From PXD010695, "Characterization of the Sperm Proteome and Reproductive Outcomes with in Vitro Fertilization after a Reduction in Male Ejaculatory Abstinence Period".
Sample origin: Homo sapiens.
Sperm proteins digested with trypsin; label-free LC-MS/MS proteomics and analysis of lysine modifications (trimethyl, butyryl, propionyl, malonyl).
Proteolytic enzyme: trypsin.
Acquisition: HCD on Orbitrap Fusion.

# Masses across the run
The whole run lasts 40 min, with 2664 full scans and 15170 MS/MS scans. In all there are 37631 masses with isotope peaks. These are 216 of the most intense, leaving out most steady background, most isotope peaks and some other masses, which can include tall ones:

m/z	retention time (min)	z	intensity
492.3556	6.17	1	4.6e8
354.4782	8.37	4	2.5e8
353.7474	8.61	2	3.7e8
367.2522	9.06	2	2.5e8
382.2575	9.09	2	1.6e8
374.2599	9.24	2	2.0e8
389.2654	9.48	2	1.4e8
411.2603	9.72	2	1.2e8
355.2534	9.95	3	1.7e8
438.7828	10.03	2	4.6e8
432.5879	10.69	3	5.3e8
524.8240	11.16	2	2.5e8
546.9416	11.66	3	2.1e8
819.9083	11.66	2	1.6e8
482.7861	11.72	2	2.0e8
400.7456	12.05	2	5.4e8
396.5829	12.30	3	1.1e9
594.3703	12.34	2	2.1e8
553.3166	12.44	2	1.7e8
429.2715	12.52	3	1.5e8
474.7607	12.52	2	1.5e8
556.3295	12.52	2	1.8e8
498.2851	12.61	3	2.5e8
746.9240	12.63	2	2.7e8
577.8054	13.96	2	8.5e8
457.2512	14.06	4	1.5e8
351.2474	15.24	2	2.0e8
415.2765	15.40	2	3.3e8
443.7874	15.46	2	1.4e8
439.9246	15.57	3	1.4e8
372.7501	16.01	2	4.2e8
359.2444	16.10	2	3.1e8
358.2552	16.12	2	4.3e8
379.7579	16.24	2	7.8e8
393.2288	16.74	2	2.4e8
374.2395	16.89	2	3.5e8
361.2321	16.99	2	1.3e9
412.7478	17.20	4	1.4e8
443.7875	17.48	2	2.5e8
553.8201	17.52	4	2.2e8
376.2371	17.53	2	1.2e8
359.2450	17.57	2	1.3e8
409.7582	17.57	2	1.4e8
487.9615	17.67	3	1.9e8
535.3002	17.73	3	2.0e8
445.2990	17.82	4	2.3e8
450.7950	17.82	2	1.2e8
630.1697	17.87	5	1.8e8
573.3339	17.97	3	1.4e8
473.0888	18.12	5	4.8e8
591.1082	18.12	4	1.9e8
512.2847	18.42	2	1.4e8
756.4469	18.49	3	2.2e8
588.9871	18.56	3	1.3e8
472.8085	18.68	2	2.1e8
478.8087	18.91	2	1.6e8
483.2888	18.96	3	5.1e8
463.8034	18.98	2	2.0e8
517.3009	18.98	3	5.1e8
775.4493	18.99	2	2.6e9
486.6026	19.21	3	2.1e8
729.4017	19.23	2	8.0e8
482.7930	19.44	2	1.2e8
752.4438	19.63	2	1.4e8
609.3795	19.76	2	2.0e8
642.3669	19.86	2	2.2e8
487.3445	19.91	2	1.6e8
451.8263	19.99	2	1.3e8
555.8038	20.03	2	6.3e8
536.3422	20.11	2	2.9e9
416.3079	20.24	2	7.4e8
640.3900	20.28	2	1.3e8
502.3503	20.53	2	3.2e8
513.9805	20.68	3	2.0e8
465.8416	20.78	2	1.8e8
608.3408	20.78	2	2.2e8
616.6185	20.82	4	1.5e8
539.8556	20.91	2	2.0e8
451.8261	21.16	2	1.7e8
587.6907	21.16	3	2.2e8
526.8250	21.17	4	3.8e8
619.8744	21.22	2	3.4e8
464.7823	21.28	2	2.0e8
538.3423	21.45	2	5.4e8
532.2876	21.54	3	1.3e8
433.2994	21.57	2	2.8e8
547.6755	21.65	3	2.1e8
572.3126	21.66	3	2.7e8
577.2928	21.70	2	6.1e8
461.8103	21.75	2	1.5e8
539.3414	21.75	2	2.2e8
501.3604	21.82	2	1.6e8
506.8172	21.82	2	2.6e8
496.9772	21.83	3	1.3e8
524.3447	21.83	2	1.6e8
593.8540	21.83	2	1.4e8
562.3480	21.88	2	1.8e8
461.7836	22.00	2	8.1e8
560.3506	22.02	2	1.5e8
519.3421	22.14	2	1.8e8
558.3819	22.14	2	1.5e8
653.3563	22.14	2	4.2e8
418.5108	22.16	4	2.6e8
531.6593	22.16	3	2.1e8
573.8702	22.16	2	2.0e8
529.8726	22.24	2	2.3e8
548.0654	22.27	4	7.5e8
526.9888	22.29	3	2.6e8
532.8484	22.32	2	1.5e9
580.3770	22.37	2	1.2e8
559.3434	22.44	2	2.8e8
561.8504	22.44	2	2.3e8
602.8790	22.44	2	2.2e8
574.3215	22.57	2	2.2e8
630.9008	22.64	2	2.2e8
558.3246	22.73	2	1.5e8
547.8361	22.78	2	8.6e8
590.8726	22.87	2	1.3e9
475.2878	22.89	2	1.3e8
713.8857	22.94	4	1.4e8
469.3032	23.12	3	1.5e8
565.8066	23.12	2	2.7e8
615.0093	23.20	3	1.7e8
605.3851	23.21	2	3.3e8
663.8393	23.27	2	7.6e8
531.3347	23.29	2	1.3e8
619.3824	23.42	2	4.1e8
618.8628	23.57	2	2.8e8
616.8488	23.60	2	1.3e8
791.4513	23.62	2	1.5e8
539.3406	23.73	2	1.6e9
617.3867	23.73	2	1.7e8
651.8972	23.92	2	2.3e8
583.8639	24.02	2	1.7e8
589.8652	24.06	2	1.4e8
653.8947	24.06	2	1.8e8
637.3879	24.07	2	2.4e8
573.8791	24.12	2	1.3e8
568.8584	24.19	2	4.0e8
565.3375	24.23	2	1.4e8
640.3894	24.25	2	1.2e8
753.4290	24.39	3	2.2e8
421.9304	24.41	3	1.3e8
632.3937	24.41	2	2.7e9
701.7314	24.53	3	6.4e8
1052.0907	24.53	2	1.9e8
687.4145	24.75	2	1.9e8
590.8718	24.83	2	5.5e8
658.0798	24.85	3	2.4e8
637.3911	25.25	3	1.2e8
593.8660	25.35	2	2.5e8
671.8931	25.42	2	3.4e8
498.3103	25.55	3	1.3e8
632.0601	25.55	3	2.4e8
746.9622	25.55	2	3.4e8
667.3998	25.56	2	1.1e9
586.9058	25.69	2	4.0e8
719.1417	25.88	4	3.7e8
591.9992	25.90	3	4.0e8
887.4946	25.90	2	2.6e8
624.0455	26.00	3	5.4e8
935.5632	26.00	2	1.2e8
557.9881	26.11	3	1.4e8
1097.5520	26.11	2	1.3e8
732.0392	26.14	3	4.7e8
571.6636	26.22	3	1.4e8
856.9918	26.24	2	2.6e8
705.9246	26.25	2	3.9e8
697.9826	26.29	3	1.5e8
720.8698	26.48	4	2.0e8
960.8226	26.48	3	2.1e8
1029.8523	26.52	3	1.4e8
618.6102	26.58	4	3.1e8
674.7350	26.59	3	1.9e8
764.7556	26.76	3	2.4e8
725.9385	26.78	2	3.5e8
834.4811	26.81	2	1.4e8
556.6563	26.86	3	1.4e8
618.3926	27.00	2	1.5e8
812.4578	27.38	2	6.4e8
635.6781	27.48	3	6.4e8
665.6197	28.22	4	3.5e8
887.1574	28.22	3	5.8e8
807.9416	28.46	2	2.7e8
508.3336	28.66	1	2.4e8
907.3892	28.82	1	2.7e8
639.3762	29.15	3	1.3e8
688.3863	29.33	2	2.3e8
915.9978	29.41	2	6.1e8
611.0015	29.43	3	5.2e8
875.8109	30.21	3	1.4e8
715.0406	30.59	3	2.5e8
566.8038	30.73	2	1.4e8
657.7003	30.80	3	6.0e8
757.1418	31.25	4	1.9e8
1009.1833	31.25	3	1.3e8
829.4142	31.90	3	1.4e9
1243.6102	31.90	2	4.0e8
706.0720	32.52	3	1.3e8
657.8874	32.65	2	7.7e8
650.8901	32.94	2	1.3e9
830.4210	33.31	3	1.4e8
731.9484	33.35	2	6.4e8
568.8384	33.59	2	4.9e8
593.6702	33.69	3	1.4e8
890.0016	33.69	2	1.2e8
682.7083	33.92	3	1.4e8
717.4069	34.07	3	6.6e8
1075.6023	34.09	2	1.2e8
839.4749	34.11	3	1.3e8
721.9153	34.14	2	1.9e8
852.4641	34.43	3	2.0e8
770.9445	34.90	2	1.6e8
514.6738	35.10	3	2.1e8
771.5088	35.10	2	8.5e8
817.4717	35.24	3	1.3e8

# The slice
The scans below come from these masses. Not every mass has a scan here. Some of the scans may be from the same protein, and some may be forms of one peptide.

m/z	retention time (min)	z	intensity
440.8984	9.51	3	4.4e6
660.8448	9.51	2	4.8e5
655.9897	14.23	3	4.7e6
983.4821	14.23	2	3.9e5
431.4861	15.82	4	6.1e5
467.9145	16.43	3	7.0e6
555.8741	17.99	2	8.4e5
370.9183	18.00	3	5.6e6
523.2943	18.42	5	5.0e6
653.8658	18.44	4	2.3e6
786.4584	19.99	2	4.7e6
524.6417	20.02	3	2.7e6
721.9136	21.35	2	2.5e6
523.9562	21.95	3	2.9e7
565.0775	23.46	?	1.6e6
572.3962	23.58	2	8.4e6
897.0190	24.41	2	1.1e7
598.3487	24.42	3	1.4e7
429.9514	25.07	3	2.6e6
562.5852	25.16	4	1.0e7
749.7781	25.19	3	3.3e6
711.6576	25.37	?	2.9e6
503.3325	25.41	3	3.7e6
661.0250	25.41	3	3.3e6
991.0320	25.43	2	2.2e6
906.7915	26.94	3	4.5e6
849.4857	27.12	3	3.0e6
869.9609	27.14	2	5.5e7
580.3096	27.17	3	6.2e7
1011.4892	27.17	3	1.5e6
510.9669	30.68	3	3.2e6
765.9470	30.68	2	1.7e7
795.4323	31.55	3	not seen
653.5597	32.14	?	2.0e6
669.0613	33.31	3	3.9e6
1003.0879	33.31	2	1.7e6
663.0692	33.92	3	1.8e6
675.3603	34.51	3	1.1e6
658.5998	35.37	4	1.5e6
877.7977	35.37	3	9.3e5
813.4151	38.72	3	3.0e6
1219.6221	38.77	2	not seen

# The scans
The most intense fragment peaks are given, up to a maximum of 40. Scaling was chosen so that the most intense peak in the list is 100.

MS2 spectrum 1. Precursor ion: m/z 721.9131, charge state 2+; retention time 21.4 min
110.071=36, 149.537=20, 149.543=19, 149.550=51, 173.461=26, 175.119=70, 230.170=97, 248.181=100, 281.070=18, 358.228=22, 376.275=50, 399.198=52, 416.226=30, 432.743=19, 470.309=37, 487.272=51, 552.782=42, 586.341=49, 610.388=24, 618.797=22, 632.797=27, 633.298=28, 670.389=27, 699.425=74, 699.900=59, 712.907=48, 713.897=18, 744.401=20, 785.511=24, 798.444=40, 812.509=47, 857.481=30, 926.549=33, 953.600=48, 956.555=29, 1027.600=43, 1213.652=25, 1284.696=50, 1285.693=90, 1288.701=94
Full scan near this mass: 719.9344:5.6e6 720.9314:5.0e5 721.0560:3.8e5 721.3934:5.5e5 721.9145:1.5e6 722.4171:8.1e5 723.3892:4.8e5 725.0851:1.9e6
Putative peptide: [TMT6plex]-GAEVLLNTPGSR
How sure: 99%
Fragment ions: 175.12 -> y1 | 230.17 -> tag ion | 358.23 -> b2 | 399.20 -> y4-NH3 | 416.23 -> y4 | 487.27 -> b3 | 586.34 -> b4 | 699.43 -> b5 | 712.91 -> precursor-H2O++ | 744.40 -> y7 | 812.51 -> b6 | 857.48 -> y8 | 926.55 -> b7 | 956.56 -> y9 | 1027.60 -> b8

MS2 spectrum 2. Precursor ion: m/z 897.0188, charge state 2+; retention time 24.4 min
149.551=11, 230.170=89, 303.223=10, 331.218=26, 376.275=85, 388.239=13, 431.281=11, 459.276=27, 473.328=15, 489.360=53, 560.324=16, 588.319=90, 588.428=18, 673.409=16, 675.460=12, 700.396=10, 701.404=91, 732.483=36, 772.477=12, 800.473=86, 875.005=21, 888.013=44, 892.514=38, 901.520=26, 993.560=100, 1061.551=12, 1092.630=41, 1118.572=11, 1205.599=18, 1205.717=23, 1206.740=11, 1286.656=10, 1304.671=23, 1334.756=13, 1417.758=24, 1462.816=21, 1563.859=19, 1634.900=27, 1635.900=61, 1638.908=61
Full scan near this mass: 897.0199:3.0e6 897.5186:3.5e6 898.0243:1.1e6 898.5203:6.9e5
Putative peptide: [TMT6plex]-TGAELVTC[Carbamidomethyl]GSVLK[TMT6plex]
How sure: 99%
Fragment ions: 230.17 -> tag ion | 303.22 -> a1 | 331.22 -> b1 | 376.28 -> y1 | 388.24 -> b2 | 431.28 -> a3 | 459.28 -> b3 | 489.36 -> y2 | 560.32 -> a4 | 588.32 -> b4 | 588.43 -> y3 | 673.41 -> a5 | 675.46 -> y4 | 701.40 -> b5 | 732.48 -> y5 | 772.48 -> a6 | 800.47 -> b6 | 888.01 -> precursor-H2O++ | 892.51 -> y6 | 901.52 -> b7 | 993.56 -> y7 | 1061.55 -> b8 | 1092.63 -> y8 | 1118.57 -> b9 | 1205.60 -> b10 | 1205.72 -> y9 | 1286.66 -> b11-H2O | 1304.67 -> b11 | 1334.76 -> y10 | 1417.76 -> b12 | 1462.82 -> y12

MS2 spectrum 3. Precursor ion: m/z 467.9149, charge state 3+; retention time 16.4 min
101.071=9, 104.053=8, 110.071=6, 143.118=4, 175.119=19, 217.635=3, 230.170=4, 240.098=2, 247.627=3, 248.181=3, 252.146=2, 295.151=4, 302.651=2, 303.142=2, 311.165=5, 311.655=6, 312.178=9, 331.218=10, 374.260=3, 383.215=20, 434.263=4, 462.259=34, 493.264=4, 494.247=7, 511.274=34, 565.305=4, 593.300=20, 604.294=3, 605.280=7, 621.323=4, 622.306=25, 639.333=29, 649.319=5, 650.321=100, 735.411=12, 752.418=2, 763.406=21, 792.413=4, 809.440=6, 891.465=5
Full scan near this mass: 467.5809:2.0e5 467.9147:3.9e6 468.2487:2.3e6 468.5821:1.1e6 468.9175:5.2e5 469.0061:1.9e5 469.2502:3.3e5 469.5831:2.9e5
Putative peptide: [TMT6plex]-TMMGLQQAHR
How sure: 99%
Fragment ions: 101.07 -> immonium Q | 104.05 -> immonium M | 110.07 -> immonium H | 175.12 -> y1 | 230.17 -> tag ion | 247.63 -> y4-NH3++ | 295.15 -> y2-NH3 | 311.66 -> y5-NH3++ | 312.18 -> y2 | 331.22 -> b1 | 383.22 -> y3 | 434.26 -> a2 | 462.26 -> b2 | 493.26 -> y4-H2O | 494.25 -> y4-NH3 | 511.27 -> y4 | 565.31 -> a3 | 593.30 -> b3 | 622.31 -> y5-NH3 | 639.33 -> y5 | 650.32 -> b4 | 735.41 -> a5 | 752.42 -> y6 | 763.41 -> b5 | 792.41 -> y7-NH3 | 809.44 -> y7 | 891.47 -> b6

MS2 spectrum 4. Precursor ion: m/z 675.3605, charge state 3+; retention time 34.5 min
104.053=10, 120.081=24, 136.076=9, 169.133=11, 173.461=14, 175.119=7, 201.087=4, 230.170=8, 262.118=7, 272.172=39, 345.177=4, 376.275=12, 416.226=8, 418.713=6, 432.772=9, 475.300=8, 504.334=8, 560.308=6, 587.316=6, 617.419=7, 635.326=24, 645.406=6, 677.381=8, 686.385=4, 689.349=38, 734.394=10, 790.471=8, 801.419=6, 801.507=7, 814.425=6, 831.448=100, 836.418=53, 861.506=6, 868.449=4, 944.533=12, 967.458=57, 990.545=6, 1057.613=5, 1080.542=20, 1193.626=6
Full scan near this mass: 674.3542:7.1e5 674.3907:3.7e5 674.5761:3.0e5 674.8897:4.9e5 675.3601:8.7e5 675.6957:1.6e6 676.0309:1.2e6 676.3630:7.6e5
Putative peptide: [TMT6plex]-AMQEFMILPVGAANFR
How sure: 99%
Fragment ions: 104.05 -> immonium M | 120.08 -> immonium F | 175.12 -> y1 | 230.17 -> tag ion | 262.12 -> int NF | 416.23 -> y8++ | 560.31 -> b3 | 635.33 -> y6 | 689.35 -> b4 | 734.39 -> y7 | 814.43 -> y8-NH3 | 831.45 -> y8 | 836.42 -> b5 | 944.53 -> y9 | 967.46 -> b6 | 1057.61 -> y10 | 1080.54 -> b7 | 1193.63 -> b8

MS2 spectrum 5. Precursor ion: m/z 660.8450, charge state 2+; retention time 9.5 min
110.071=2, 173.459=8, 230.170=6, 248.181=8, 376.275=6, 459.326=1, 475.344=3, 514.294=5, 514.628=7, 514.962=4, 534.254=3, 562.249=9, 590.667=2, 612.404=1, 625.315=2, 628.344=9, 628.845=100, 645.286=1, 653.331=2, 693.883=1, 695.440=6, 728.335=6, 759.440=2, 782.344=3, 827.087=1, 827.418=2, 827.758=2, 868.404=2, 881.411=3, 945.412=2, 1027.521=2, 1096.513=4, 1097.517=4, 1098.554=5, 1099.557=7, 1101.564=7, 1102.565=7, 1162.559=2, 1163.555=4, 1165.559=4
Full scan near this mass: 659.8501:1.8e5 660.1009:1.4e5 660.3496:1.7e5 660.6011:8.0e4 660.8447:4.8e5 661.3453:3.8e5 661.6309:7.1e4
Putative peptide: [TMT6plex]-GC[Carbamidomethyl]DM[Oxidation]HVK[TMT6plex]
How sure: 90%
Fragment ions: 110.07 -> immonium H | 230.17 -> tag ion | 376.28 -> y1 | 475.34 -> y2 | 534.25 -> a3 | 562.25 -> b3 | 612.40 -> y3 | 628.85 -> precursor-CH4SO++ | 645.29 -> b4-CH4SO | 695.44 -> y4-CH4SO | 759.44 -> y4 | 782.34 -> b5-CH4SO | 881.41 -> b6-CH4SO | 945.41 -> b6

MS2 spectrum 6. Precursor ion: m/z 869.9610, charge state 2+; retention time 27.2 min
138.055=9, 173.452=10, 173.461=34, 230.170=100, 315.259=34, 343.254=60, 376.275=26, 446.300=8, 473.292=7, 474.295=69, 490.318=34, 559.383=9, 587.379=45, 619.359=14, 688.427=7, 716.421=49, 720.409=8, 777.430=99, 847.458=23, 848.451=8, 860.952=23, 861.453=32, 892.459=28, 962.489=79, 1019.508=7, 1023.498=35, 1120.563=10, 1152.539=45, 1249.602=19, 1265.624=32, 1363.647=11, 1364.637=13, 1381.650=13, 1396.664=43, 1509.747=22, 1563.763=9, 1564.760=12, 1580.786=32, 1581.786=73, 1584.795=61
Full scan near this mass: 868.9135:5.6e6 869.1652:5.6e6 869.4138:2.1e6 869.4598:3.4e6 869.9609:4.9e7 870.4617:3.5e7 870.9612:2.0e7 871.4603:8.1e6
Putative peptide: [TMT6plex]-LMIEMDGTENK[TMT6plex]
How sure: 99%
Fragment ions: 230.17 -> tag ion | 315.26 -> a1 | 343.25 -> b1 | 376.28 -> y1 | 446.30 -> a2 | 473.29 -> y2-NH3 | 474.30 -> b2 | 490.32 -> y2 | 559.38 -> a3 | 587.38 -> b3 | 619.36 -> y3 | 688.43 -> a4 | 716.42 -> b4 | 720.41 -> y4 | 777.43 -> y5 | 847.46 -> b5 | 860.95 -> precursor-H2O++ | 861.45 -> precursor-NH3++ | 892.46 -> y6 | 962.49 -> b6 | 1019.51 -> b7 | 1023.50 -> y7 | 1120.56 -> b8 | 1152.54 -> y8 | 1249.60 -> b9 | 1265.62 -> y9 | 1363.65 -> b10 | 1396.66 -> y10

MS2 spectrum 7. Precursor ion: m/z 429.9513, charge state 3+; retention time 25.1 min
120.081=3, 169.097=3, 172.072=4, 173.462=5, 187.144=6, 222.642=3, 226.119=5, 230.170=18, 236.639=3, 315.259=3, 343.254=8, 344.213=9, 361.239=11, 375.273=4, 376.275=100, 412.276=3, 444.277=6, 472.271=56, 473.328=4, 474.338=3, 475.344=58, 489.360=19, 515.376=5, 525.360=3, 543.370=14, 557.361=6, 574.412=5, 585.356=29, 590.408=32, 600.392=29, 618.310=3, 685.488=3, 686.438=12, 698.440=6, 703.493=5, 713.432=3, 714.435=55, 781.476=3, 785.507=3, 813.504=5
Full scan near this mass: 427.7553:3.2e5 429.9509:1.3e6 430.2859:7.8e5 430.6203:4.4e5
Putative peptide: [TMT6plex]-NQLLTLK[TMT6plex]
How sure: 98%
Fragment ions: 230.17 -> tag ion | 344.21 -> b1 | 376.28 -> y1 | 444.28 -> a2 | 472.27 -> b2 | 489.36 -> y2 | 557.36 -> a3 | 585.36 -> b3 | 590.41 -> y3 | 698.44 -> b4 | 703.49 -> y4 | 781.48 -> b5-H2O

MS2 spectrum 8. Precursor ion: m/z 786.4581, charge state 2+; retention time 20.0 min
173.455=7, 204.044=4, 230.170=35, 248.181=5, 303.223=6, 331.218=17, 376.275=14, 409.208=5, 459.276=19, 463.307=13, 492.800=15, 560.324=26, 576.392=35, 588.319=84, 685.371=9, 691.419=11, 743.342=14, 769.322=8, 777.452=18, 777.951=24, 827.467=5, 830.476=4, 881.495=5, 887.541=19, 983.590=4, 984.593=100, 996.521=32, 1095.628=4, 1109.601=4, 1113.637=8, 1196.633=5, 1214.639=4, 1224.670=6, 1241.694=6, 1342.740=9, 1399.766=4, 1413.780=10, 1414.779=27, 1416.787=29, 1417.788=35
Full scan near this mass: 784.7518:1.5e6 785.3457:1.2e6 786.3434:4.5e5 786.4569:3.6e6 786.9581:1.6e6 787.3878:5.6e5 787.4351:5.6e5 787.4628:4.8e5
Putative peptide: [TMT6plex]-TQEPPVDLSK[TMT6plex]
How sure: 99%
Fragment ions: 230.17 -> tag ion | 303.22 -> a1 | 331.22 -> b1 | 376.28 -> y1 | 409.21 -> int PPVD | 459.28 -> b2 | 463.31 -> y2 | 492.80 -> y7++ | 560.32 -> a3 | 576.39 -> y3 | 588.32 -> b3 | 685.37 -> b4 | 691.42 -> y4 | 777.45 -> precursor-H2O++ | 777.95 -> precursor-H2O++ M+1 | 881.50 -> b6 | 887.54 -> y6 | 984.59 -> y7 | 996.52 -> b7 | 1095.63 -> y8-H2O | 1109.60 -> b8 | 1113.64 -> y8 | 1196.63 -> b9 | 1224.67 -> y9-NH3 | 1241.69 -> y9

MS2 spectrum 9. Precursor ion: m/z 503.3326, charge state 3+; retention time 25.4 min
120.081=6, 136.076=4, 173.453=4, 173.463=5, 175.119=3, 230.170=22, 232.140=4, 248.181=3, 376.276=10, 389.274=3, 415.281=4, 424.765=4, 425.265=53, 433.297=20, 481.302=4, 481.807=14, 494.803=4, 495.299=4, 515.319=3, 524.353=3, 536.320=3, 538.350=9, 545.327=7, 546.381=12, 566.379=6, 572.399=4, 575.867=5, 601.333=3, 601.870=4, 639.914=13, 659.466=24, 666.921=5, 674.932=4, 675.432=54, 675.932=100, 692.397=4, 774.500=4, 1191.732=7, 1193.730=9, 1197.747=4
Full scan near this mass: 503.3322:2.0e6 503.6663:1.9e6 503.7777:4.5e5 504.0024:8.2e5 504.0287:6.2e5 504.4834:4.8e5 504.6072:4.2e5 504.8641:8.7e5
Putative peptide: [TMT6plex]-FK[TMT6plex]DLIGK[TMT6plex]
How sure: 99%
Fragment ions: 120.08 -> immonium F | 230.17 -> tag ion | 376.28 -> y1 | 425.27 -> b3++ | 433.30 -> y2 | 481.81 -> b4++ | 538.35 -> b5++ | 546.38 -> y3 | 566.38 -> y6++ | 659.47 -> y4 | 774.50 -> y5

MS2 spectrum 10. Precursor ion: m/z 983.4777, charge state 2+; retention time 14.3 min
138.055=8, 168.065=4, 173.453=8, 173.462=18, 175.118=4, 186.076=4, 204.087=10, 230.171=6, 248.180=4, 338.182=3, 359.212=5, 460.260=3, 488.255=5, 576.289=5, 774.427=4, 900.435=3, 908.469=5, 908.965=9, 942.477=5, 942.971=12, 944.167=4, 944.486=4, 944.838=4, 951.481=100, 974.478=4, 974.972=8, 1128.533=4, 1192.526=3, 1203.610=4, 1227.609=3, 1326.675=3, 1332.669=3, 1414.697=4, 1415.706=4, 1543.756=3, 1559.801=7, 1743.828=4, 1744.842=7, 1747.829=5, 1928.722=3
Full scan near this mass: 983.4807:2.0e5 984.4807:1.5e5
Putative peptide: [TMT6plex]-EEM[Oxidation]QSNVEVVHTYR
How sure: 99%
Fragment ions: 175.12 -> y1 | 230.17 -> tag ion | 338.18 -> y2 | 359.21 -> b1 | 460.26 -> a2 | 488.26 -> b2 | 576.29 -> y4 | 774.43 -> y6 | 951.48 -> precursor-CH4SO++ | 974.48 -> precursor-H2O++ | 974.97 -> precursor-NH3++ | 1128.53 -> b8-CH4SO | 1192.53 -> b8 | 1203.61 -> y10 | 1227.61 -> b9-CH4SO | 1326.68 -> b10-CH4SO | 1414.70 -> y12-CH4SO | 1415.71 -> y12-CH4SO M+1 | 1543.76 -> y13-CH4SO

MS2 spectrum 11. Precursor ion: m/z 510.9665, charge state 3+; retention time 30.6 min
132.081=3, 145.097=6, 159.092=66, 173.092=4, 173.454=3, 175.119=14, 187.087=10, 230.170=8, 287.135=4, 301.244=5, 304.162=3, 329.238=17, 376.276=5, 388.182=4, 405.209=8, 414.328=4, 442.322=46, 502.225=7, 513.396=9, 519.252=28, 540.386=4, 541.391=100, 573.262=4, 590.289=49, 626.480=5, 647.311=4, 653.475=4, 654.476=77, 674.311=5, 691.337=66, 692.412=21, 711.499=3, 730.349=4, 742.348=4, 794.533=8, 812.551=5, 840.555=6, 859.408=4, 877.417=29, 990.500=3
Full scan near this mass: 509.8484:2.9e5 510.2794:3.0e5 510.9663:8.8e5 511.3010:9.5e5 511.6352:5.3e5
Putative peptide: [TMT6plex]-VIVLWTANTER
How sure: 99%
Fragment ions: 145.10 -> int TA-CO | 159.09 -> immonium W | 173.09 -> int TA | 175.12 -> y1 | 230.17 -> tag ion | 287.14 -> y2-NH3 | 301.24 -> a1 | 304.16 -> y2 | 329.24 -> b1 | 388.18 -> y3-NH3 | 405.21 -> y3 | 414.33 -> a2 | 442.32 -> b2 | 502.23 -> y4-NH3 | 513.40 -> a3 | 519.25 -> y4 | 541.39 -> b3 | 573.26 -> y5-NH3 | 590.29 -> y5 | 626.48 -> a4 | 654.48 -> b4 | 674.31 -> y6-NH3 | 691.34 -> y6 | 840.56 -> b5 | 859.41 -> y7-H2O | 877.42 -> y7 | 990.50 -> y8

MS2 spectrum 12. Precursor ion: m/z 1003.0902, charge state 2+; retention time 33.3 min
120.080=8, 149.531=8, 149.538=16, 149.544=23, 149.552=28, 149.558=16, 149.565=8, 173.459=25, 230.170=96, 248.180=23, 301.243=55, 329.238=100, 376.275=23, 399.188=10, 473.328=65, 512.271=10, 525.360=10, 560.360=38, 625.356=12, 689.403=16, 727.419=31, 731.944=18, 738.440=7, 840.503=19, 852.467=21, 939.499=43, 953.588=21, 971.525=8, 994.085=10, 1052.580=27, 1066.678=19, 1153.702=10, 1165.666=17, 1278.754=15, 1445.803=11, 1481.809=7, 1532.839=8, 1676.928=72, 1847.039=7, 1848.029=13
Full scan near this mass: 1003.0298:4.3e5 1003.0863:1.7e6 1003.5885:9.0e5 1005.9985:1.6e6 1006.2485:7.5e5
Putative peptide: [TMT6plex]-VPVSDLLLSYESPK[TMT6plex]
How sure: 99%
Fragment ions: 230.17 -> tag ion | 301.24 -> a1 | 329.24 -> b1 | 376.28 -> y1 | 399.19 -> int PVSD | 473.33 -> y2 | 512.27 -> int PVSDL | 525.36 -> b3 | 560.36 -> y3 | 625.36 -> int PVSDLL | 689.40 -> y4 | 727.42 -> b5 | 840.50 -> b6 | 852.47 -> y5 | 939.50 -> y6 | 953.59 -> b7 | 994.09 -> precursor-H2O++ | 1052.58 -> y7 | 1066.68 -> b8 | 1153.70 -> b9 | 1165.67 -> y8 | 1278.75 -> y9 | 1445.80 -> b11 | 1532.84 -> b12 | 1676.93 -> y13

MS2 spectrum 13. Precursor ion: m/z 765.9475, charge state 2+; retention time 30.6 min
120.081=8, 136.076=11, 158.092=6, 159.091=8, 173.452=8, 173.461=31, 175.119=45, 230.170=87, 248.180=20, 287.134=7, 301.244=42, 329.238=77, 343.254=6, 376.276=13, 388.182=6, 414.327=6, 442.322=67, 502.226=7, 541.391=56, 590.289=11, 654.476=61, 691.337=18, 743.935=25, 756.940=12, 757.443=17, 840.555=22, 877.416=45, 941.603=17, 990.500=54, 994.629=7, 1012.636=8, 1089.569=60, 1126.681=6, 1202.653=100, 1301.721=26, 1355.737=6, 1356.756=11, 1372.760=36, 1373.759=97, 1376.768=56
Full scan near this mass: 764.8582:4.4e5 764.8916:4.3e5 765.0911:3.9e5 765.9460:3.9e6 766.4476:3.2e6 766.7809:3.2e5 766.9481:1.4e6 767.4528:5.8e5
The same neutral mass as scan 11, at another charge and at about the same time. The peaks in common include scan 11's b3, b4, b5, y1, y5, y6, y7 and y8.
Putative peptide: [TMT6plex]-VIVLWTANTER
How sure: 99%
Fragment ions: 158.09 -> y1-NH3 | 159.09 -> immonium W | 175.12 -> y1 | 230.17 -> tag ion | 287.13 -> y2-NH3 | 301.24 -> a1 | 329.24 -> b1 | 388.18 -> y3-NH3 | 414.33 -> a2 | 442.32 -> b2 | 502.23 -> y4-NH3 | 541.39 -> b3 | 590.29 -> y5 | 654.48 -> b4 | 691.34 -> y6 | 756.94 -> precursor-H2O++ | 757.44 -> precursor-H2O++ M+1 | 840.56 -> b5 | 877.42 -> y7 | 941.60 -> b6 | 990.50 -> y8 | 994.63 -> b7-H2O | 1012.64 -> b7 | 1089.57 -> y9 | 1126.68 -> b8 | 1202.65 -> y10

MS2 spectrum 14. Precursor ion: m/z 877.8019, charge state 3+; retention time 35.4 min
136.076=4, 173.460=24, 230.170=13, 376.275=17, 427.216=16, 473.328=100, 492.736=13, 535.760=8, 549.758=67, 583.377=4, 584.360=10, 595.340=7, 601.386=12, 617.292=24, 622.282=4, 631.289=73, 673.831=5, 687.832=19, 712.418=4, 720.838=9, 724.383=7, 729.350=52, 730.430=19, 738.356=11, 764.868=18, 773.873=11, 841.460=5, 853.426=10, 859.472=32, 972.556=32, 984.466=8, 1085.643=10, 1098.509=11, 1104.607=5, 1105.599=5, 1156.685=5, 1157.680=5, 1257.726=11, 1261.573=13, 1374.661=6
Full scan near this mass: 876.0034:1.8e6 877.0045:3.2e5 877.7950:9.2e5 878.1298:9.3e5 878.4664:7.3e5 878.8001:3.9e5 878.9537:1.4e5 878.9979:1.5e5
Putative peptide: [TMT6plex]-DLHEEMNYITAIIEEQPK[TMT6plex]
How sure: 99%
Fragment ions: 136.08 -> immonium Y | 230.17 -> tag ion | 376.28 -> y1 | 427.22 -> b5++ | 473.33 -> y2 | 492.74 -> b6++ | 549.76 -> b7++ | 583.38 -> y3-H2O | 584.36 -> y3-NH3 | 595.34 -> b3 | 601.39 -> y3 | 622.28 -> b8-H2O++ | 631.29 -> b8++ | 687.83 -> b9++ | 712.42 -> y4-H2O | 724.38 -> b4 | 729.35 -> b10-H2O++ | 730.43 -> y4 | 738.36 -> b10++ | 764.87 -> b11-H2O++ | 773.87 -> b11++ | 841.46 -> y5-H2O | 853.43 -> b5 | 859.47 -> y5 | 972.56 -> y6 | 984.47 -> b6 | 1085.64 -> y7 | 1098.51 -> b7 | 1156.69 -> y8 | 1157.68 -> y8 M+1 | 1257.73 -> y9 | 1261.57 -> b8 | 1374.66 -> b9

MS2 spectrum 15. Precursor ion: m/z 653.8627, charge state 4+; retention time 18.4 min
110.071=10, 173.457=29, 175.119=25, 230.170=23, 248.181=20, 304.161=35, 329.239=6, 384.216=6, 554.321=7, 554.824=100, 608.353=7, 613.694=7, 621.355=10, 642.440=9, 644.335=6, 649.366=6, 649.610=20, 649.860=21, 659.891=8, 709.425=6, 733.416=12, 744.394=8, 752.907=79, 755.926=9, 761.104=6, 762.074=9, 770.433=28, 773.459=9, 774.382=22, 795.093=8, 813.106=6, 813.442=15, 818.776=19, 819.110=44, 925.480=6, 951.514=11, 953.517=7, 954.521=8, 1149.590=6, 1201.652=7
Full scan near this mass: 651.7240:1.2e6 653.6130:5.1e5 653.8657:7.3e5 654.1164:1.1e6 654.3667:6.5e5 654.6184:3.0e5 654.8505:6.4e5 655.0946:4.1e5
Putative peptide: [TMT6plex]-VSYK[TMT6plex]GDPIVQHRPMLEER
How sure: 90%
Fragment ions: 110.07 -> immonium H | 175.12 -> y1 | 230.17 -> tag ion | 304.16 -> y2 | 329.24 -> b1 | 554.82 -> b6++ | 613.69 -> b12+++ | 649.37 -> precursor-H2O++++ | 649.61 -> precursor-NH3++++ | 649.86 -> precursor-NH3++++ M+1 | 659.89 -> b8++ | 709.43 -> b9++ | 744.39 -> y12-NH3++ | 752.91 -> y12++ | 762.07 -> y17+++ | 770.43 -> b16+++ | 773.46 -> b10++ | 774.38 -> y6 | 813.44 -> b17+++

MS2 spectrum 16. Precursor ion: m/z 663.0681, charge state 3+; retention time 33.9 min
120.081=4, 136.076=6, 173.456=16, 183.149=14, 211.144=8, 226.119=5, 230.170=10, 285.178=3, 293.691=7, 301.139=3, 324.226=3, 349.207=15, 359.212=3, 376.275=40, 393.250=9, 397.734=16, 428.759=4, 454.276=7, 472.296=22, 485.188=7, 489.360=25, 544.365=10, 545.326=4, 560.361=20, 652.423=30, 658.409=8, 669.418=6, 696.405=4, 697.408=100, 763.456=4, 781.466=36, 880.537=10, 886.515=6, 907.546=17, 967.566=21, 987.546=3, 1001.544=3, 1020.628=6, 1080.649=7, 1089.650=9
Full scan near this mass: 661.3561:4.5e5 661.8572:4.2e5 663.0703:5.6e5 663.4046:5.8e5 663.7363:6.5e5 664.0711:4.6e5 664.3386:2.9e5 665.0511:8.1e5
Putative peptide: [TMT6plex]-ELPQPLLSVEYLK[TMT6plex]
How sure: 99%
Fragment ions: 136.08 -> immonium Y | 183.15 -> int LP-CO | 211.14 -> int LP | 226.12 -> int PQ | 230.17 -> tag ion | 324.23 -> int PLL | 359.21 -> b1 | 376.28 -> y1 | 472.30 -> b2 | 489.36 -> y2 | 652.42 -> y3 | 669.42 -> a4 | 697.41 -> b4 | 763.46 -> y4-H2O | 781.47 -> y4 | 880.54 -> y5 | 907.55 -> b6 | 967.57 -> y6 | 1020.63 -> b7 | 1080.65 -> y7 | 1089.65 -> b8-H2O

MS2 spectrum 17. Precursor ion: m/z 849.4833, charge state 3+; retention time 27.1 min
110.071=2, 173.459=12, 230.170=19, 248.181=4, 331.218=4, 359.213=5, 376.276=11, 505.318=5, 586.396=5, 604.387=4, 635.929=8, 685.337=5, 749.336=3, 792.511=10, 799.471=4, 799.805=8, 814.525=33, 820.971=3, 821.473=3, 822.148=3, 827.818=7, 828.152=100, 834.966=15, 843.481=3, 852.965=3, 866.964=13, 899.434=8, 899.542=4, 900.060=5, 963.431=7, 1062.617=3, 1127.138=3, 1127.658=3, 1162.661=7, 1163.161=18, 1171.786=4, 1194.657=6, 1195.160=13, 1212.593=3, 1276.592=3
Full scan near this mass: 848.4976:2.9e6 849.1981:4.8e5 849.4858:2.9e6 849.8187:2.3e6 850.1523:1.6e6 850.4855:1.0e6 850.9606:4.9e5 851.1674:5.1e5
Putative peptide: [TMT6plex]-EM[Oxidation]QDVDLAEVK[TMT6plex]PLVEK[TMT6plex]
How sure: 99%
Fragment ions: 230.17 -> tag ion | 331.22 -> a1 | 359.21 -> b1 | 376.28 -> y1 | 505.32 -> y2 | 586.40 -> y6++ | 604.39 -> y3 | 635.93 -> y7++ | 685.34 -> b4-CH4SO | 749.34 -> b4 | 792.51 -> y10++ | 814.53 -> y5 | 828.15 -> precursor-CH4SO+++ | 843.48 -> precursor-H2O+++ | 866.96 -> b11++ | 899.43 -> b6-CH4SO | 963.43 -> b6 | 1171.79 -> y6 | 1212.59 -> b9-CH4SO | 1276.59 -> b9

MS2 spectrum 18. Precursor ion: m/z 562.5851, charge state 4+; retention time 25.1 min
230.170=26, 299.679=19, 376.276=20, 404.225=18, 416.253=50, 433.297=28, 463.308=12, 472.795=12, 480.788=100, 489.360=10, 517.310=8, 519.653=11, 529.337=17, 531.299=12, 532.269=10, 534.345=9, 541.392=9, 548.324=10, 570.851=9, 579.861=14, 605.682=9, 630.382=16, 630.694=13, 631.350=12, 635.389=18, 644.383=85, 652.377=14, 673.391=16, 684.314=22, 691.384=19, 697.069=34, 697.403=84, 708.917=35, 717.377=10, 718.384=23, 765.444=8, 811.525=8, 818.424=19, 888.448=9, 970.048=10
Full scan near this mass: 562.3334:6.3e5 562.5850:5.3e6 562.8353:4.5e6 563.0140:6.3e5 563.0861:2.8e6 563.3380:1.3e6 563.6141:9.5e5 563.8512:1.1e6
Putative peptide: [TMT6plex]-EK[TMT6plex]DILTELREEGK[TMT6plex]
How sure: 99%
Fragment ions: 230.17 -> tag ion | 376.28 -> y1 | 416.25 -> b3++ | 433.30 -> y2 | 472.80 -> b4++ | 480.79 -> y6++ | 519.65 -> b9+++ | 529.34 -> b5++ | 570.85 -> b6-H2O++ | 579.86 -> b6++ | 605.68 -> b11+++ | 630.38 -> y12+++ | 644.38 -> b7++ | 652.38 -> y9++ | 691.38 -> y4 | 708.92 -> y10++

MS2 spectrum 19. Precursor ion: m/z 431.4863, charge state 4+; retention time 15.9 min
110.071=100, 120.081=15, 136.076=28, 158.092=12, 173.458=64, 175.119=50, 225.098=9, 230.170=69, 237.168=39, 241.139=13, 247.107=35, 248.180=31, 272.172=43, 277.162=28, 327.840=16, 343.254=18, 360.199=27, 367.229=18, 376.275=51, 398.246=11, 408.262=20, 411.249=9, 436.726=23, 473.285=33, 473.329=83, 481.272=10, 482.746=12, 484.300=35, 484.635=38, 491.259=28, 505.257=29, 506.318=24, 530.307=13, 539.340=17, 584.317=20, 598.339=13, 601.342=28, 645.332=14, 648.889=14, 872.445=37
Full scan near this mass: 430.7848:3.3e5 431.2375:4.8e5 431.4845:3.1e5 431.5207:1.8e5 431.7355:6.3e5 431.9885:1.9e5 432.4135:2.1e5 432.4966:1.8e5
Putative peptide: [TMT6plex]-LYHNDHIQIANR
How sure: 99%
Fragment ions: 110.07 -> immonium H | 136.08 -> immonium Y | 158.09 -> y1-NH3 | 175.12 -> y1 | 230.17 -> tag ion | 343.25 -> b1 | 360.20 -> y3 | 436.73 -> b5++ | 473.29 -> y4 | 505.26 -> b6++ | 506.32 -> b2 | 584.32 -> y5-NH3 | 601.34 -> y5 | 872.45 -> b5

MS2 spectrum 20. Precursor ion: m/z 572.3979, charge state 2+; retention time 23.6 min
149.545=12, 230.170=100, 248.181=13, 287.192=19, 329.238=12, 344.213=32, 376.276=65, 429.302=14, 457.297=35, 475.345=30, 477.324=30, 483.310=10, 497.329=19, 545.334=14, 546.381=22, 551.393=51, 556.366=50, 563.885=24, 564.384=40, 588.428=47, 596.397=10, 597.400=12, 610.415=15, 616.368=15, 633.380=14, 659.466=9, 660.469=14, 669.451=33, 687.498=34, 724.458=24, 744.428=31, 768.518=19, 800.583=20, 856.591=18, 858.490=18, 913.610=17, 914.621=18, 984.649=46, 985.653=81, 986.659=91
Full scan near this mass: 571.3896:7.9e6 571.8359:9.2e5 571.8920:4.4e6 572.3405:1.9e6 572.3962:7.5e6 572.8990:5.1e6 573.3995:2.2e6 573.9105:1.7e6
Putative peptide: [TMT6plex]-GGLVVLK[TMT6plex]
How sure: 50%
Alternative assignments: [TMT6plex]-GGLVLVK[TMT6plex], 45%
The peaks leave doubt about the order of one residue pair.
Fragment ions (best match): 230.17 -> tag ion | 287.19 -> b1 | 344.21 -> b2 | 376.28 -> y1 | 429.30 -> y6++ | 457.30 -> b3 | 556.37 -> b4 | 563.89 -> precursor-NH3++ | 588.43 -> y3 | 687.50 -> y4 | 768.52 -> b6 | 800.58 -> y5

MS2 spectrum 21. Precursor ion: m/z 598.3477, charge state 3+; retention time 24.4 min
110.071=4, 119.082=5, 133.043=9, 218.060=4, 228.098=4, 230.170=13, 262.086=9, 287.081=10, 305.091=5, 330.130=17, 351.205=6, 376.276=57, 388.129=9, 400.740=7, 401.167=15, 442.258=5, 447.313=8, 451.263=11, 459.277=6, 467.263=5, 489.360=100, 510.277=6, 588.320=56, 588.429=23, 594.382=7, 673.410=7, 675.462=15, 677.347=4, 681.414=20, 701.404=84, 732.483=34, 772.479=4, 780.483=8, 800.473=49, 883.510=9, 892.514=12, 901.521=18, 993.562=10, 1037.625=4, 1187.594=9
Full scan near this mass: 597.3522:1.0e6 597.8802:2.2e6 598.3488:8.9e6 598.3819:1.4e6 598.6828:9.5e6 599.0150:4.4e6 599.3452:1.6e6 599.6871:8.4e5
The same neutral mass as scan 2, in a different charge state and at about the same time. Recurring here: that scan's b7, y1, y2, y3, y4, y5, y6 and y7.
Putative peptide: [TMT6plex]-TGAELVTC[Carbamidomethyl]GSVLK[TMT6plex]
How sure: 99%
Fragment ions: 133.04 -> immonium C(cam) | 218.06 -> int C[Carbamidomethyl]G | 230.17 -> tag ion | 262.09 -> int TC[Carbamidomethyl] | 287.08 -> int C[Carbamidomethyl]GS-H2O | 305.09 -> int C[Carbamidomethyl]GS | 376.28 -> y1 | 459.28 -> b3 | 489.36 -> y2 | 588.32 -> b4 | 588.43 -> y3 | 673.41 -> a5 | 675.46 -> y4 | 701.40 -> b5 | 732.48 -> y5 | 772.48 -> a6 | 800.47 -> b6 | 883.51 -> b7-H2O | 892.51 -> y6 | 901.52 -> b7 | 993.56 -> y7 | 1187.59 -> b10-H2O

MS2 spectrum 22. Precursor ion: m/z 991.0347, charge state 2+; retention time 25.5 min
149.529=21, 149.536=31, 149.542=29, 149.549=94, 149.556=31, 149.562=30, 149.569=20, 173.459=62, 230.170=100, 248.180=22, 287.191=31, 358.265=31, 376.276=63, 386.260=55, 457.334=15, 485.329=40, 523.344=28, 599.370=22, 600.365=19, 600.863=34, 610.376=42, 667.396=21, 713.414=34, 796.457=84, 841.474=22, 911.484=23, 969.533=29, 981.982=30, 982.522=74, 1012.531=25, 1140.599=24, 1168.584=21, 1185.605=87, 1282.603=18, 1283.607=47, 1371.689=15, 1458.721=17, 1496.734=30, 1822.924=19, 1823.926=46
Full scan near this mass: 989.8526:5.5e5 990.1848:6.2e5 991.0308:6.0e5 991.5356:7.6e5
Putative peptide: [TMT6plex]-GVVNNQQTDWSFK[TMT6plex]
How sure: 99%
Fragment ions: 230.17 -> tag ion | 287.19 -> b1 | 358.27 -> a2 | 376.28 -> y1 | 386.26 -> b2 | 457.33 -> a3 | 485.33 -> b3 | 523.34 -> y2 | 599.37 -> b4 | 610.38 -> y3 | 713.41 -> b5 | 796.46 -> y4 | 841.47 -> b6 | 911.48 -> y5 | 969.53 -> b7 | 982.52 -> precursor-NH3++ | 1012.53 -> y6 | 1140.60 -> y7 | 1168.58 -> b9-NH3 | 1185.61 -> b9 | 1371.69 -> b10 | 1458.72 -> b11 | 1496.73 -> y10

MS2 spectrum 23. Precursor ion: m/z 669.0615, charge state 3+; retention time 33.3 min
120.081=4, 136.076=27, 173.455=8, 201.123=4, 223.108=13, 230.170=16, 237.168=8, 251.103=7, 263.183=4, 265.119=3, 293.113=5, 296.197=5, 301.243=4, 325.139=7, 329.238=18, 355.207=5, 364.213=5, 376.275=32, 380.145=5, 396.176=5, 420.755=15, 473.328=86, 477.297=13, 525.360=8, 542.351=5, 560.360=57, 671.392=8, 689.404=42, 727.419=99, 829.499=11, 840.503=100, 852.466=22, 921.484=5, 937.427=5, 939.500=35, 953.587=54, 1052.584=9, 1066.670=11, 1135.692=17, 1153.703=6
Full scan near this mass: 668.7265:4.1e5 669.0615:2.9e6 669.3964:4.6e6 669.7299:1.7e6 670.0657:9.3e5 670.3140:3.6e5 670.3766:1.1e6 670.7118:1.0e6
The same neutral mass as scan 12, in a different charge state and at about the same time. Recurring here: scan 12's b9, y1, y2, y3, y4, y5, y6 and y7.
Putative peptide: [TMT6plex]-VPVSDLLLSYESPK[TMT6plex]
How sure: 99%
Fragment ions: 136.08 -> immonium Y | 201.12 -> int LS | 223.11 -> int SY-CO | 230.17 -> tag ion | 237.17 -> y2++ | 251.10 -> int SY | 265.12 -> int YE-CO | 293.11 -> int YE | 301.24 -> a1 | 329.24 -> b1 | 376.28 -> y1 | 380.15 -> int SYE | 473.33 -> y2 | 525.36 -> b3 | 542.35 -> y3-H2O | 560.36 -> y3 | 671.39 -> y4-H2O | 689.40 -> y4 | 727.42 -> b5 | 840.50 -> b6 | 852.47 -> y5 | 921.48 -> y6-H2O | 939.50 -> y6 | 953.59 -> b7 | 1052.58 -> y7 | 1066.67 -> b8 | 1135.69 -> b9-H2O | 1153.70 -> b9

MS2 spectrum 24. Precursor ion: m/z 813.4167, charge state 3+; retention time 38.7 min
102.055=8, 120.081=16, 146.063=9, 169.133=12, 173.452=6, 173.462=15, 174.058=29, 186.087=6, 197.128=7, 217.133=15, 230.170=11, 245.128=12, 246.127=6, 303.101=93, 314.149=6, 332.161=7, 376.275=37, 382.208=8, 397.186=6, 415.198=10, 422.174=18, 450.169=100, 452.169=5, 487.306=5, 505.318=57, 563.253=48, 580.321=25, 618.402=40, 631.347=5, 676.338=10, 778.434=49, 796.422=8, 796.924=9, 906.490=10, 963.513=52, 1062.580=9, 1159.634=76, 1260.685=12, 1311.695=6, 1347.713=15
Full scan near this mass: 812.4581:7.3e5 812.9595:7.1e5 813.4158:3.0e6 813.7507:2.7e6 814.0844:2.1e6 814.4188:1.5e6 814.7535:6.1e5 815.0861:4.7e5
Putative peptide: [Acetyl]-MEFLLGNPFSTPVGQC[Carbamidomethyl]LEK[TMT6plex]
How sure: 99%
Fragment ions: 102.06 -> immonium E | 120.08 -> immonium F | 146.06 -> a1 | 169.13 -> int PV-CO | 174.06 -> b1 | 186.09 -> int GQ | 197.13 -> int PV | 217.13 -> int PF-CO | 230.17 -> tag ion | 245.13 -> int PF | 303.10 -> b2 | 314.15 -> int PFS-H2O | 332.16 -> int PFS | 376.28 -> y1 | 382.21 -> int LGNP | 422.17 -> a3 | 450.17 -> b3 | 487.31 -> y2-H2O | 505.32 -> y2 | 563.25 -> b4 | 580.32 -> y8++ | 618.40 -> y3 | 676.34 -> b5 | 778.43 -> y4 | 796.42 -> y12++ | 796.92 -> y12++ M+1 | 906.49 -> y5 | 963.51 -> y6 | 1062.58 -> y7 | 1159.63 -> y8 | 1260.69 -> y9 | 1347.71 -> y10

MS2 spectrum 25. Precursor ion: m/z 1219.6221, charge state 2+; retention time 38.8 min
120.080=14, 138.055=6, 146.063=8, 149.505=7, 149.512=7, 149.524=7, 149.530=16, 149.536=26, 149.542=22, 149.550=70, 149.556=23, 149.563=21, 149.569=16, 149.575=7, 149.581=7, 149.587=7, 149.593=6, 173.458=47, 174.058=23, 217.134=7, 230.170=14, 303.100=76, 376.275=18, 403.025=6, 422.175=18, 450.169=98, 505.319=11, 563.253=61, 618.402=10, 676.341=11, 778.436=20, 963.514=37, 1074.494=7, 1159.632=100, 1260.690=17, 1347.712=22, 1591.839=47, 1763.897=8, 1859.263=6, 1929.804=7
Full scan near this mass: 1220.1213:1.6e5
The same neutral mass as scan 24, in a different charge state and at about the same time. Shared peaks include scan 24's y1, y2, y3, y4, y6, y8, y9 and y10.
Putative peptide: [Acetyl]-MEFLLGNPFSTPVGQC[Carbamidomethyl]LEK[TMT6plex]
How sure: 99%
Fragment ions: 120.08 -> immonium F | 146.06 -> a1 | 174.06 -> b1 | 230.17 -> tag ion | 303.10 -> b2 | 376.28 -> y1 | 422.18 -> a3 | 450.17 -> b3 | 505.32 -> y2 | 563.25 -> b4 | 618.40 -> y3 | 676.34 -> b5 | 778.44 -> y4 | 963.51 -> y6 | 1074.49 -> b9-NH3 | 1159.63 -> y8 | 1260.69 -> y9 | 1347.71 -> y10 | 1591.84 -> y12

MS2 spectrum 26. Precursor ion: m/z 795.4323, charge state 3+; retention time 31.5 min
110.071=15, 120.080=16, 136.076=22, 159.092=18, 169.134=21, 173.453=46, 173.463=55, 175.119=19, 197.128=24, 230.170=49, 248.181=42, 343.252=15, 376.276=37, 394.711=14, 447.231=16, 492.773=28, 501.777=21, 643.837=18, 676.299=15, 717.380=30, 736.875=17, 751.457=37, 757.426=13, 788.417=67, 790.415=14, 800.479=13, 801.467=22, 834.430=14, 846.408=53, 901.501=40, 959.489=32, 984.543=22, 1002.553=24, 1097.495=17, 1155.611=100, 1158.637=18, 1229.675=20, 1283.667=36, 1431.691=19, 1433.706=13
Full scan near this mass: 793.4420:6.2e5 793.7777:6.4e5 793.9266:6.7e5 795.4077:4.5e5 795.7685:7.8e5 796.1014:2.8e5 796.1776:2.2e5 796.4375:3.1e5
Putative peptide: [TMT6plex]-IMDQAITVGAPVIGLNDSGGAR
How sure: 99%
Fragment ions: 169.13 -> int PV-CO | 175.12 -> y1 | 197.13 -> int PV | 230.17 -> tag ion | 343.25 -> b1 | 447.23 -> y5 | 676.30 -> y7 | 717.38 -> b4 | 788.42 -> b5 | 846.41 -> y9 | 901.50 -> b6 | 959.49 -> y10 | 984.54 -> b7-H2O | 1002.55 -> b7 | 1155.61 -> y12 | 1158.64 -> b9 | 1229.68 -> b10 | 1283.67 -> y14

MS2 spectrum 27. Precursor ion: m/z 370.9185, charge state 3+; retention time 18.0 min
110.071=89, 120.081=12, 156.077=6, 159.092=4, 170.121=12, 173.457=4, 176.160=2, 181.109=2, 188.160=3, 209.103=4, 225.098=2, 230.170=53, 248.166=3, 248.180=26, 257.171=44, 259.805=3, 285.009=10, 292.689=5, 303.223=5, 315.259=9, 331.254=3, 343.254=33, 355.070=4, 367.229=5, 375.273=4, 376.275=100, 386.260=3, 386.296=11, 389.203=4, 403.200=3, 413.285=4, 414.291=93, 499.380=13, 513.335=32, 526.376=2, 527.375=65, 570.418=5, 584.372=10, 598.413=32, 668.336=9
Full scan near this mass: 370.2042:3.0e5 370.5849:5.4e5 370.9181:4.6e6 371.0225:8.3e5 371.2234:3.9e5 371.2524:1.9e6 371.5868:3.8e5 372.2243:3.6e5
Putative peptide: [TMT6plex]-LALPRRR
How sure: 85%
Fragment ions: 230.17 -> tag ion | 292.69 -> y4++ | 315.26 -> a1 | 343.25 -> b1 | 386.30 -> a2 | 414.29 -> b2 | 499.38 -> a3 | 527.38 -> b3 | 584.37 -> y4

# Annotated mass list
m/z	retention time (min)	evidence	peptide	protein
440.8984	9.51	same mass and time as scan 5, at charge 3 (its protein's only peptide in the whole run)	[TMT6plex]-GC[Carbamidomethyl]DM[Oxidation]HVK[TMT6plex]	SPACA5 (rests on one peptide)
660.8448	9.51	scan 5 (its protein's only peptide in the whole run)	[TMT6plex]-GC[Carbamidomethyl]DM[Oxidation]HVK[TMT6plex]	SPACA5 (rests on one peptide)
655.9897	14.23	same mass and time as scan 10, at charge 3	[TMT6plex]-EEM[Oxidation]QSNVEVVHTYR	NDRG1
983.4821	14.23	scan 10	[TMT6plex]-EEM[Oxidation]QSNVEVVHTYR	NDRG1
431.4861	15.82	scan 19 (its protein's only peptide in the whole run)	[TMT6plex]-LYHNDHIQIANR	CT47B1 (rests on one peptide)
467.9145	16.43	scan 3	[TMT6plex]-TMMGLQQAHR	KIF9
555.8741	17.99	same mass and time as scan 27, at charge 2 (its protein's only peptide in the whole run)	[TMT6plex]-LALPRRR	TNRC18 (rests on one peptide)
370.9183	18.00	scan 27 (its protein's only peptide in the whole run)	[TMT6plex]-LALPRRR	TNRC18 (rests on one peptide)
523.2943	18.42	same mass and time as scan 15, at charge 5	[TMT6plex]-VSYK[TMT6plex]GDPIVQHRPMLEER	STAT3
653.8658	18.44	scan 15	[TMT6plex]-VSYK[TMT6plex]GDPIVQHRPMLEER	STAT3
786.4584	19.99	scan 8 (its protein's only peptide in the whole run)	[TMT6plex]-TQEPPVDLSK[TMT6plex]	MYL6B (rests on one peptide)
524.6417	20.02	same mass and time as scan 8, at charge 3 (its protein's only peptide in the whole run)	[TMT6plex]-TQEPPVDLSK[TMT6plex]	MYL6B (rests on one peptide)
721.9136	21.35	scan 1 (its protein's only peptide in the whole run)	[TMT6plex]-GAEVLLNTPGSR	CIMIP6 (rests on one peptide)
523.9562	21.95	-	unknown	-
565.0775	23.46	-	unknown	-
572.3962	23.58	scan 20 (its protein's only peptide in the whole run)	[TMT6plex]-GGLVVLK[TMT6plex] (uncertain)	GALNT11, if the peptide is right (rests on one peptide)
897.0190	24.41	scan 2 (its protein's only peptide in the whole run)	[TMT6plex]-TGAELVTC[Carbamidomethyl]GSVLK[TMT6plex]	SDF2L1 (rests on one peptide)
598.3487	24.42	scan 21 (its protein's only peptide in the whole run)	[TMT6plex]-TGAELVTC[Carbamidomethyl]GSVLK[TMT6plex]	SDF2L1 (rests on one peptide)
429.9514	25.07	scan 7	[TMT6plex]-NQLLTLK[TMT6plex]	TBCE
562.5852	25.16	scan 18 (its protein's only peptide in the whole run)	[TMT6plex]-EK[TMT6plex]DILTELREEGK[TMT6plex]	TRIM69 (rests on one peptide)
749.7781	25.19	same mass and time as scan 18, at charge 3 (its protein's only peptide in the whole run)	[TMT6plex]-EK[TMT6plex]DILTELREEGK[TMT6plex]	TRIM69 (rests on one peptide)
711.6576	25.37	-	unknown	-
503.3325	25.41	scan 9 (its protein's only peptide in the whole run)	[TMT6plex]-FK[TMT6plex]DLIGK[TMT6plex]	DOCK5 (or a close relative) (rests on one peptide)
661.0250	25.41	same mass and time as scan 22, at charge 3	[TMT6plex]-GVVNNQQTDWSFK[TMT6plex]	KIF9
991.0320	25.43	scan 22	[TMT6plex]-GVVNNQQTDWSFK[TMT6plex]	KIF9
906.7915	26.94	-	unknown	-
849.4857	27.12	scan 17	[TMT6plex]-EM[Oxidation]QDVDLAEVK[TMT6plex]PLVEK[TMT6plex]	NDRG1
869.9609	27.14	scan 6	[TMT6plex]-LMIEMDGTENK[TMT6plex]	ENO1
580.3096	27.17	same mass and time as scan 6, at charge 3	[TMT6plex]-LMIEMDGTENK[TMT6plex]	ENO1
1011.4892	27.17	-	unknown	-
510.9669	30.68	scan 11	[TMT6plex]-VIVLWTANTER	ISYNA1
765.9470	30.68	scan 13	[TMT6plex]-VIVLWTANTER	ISYNA1
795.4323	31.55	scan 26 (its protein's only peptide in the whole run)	[TMT6plex]-IMDQAITVGAPVIGLNDSGGAR	PCCB (rests on one peptide)
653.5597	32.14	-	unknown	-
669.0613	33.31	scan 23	[TMT6plex]-VPVSDLLLSYESPK[TMT6plex]	TBCE
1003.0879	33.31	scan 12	[TMT6plex]-VPVSDLLLSYESPK[TMT6plex]	TBCE
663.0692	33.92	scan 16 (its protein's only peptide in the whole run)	[TMT6plex]-ELPQPLLSVEYLK[TMT6plex]	ARHGAP18 (rests on one peptide)
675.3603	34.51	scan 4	[TMT6plex]-AMQEFMILPVGAANFR	ENO1
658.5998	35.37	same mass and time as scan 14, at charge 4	[TMT6plex]-DLHEEMNYITAIIEEQPK[TMT6plex]	FNTA
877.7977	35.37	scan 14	[TMT6plex]-DLHEEMNYITAIIEEQPK[TMT6plex]	FNTA
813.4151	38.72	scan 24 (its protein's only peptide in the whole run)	[Acetyl]-MEFLLGNPFSTPVGQC[Carbamidomethyl]LEK[TMT6plex]	TOM1L2 (rests on one peptide)
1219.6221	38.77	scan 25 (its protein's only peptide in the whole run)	[Acetyl]-MEFLLGNPFSTPVGQC[Carbamidomethyl]LEK[TMT6plex]	TOM1L2 (rests on one peptide)

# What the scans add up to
- Scans 3 and 22: 2 peptides of Kinesin-like protein KIF9 (KIF9, Q9HAQ2). These scans cover residues 44-56 and 780-789 of its 790 residues.
- Scans 4 and 6: 2 peptides of Alpha-enolase (ENO1, P06733). These scans cover residues 93-103 and 164-179 of its 434 residues.
- Scans 7, 12 and 23: 2 peptides of Tubulin-specific chaperone E (TBCE, Q15813). These scans cover residues 443-449 and 484-497 of its 527 residues.
- Scans 10 and 17: 2 peptides of Protein NDRG1 (NDRG1, Q92597). These scans cover residues 4-19 and 199-212 of its 394 residues.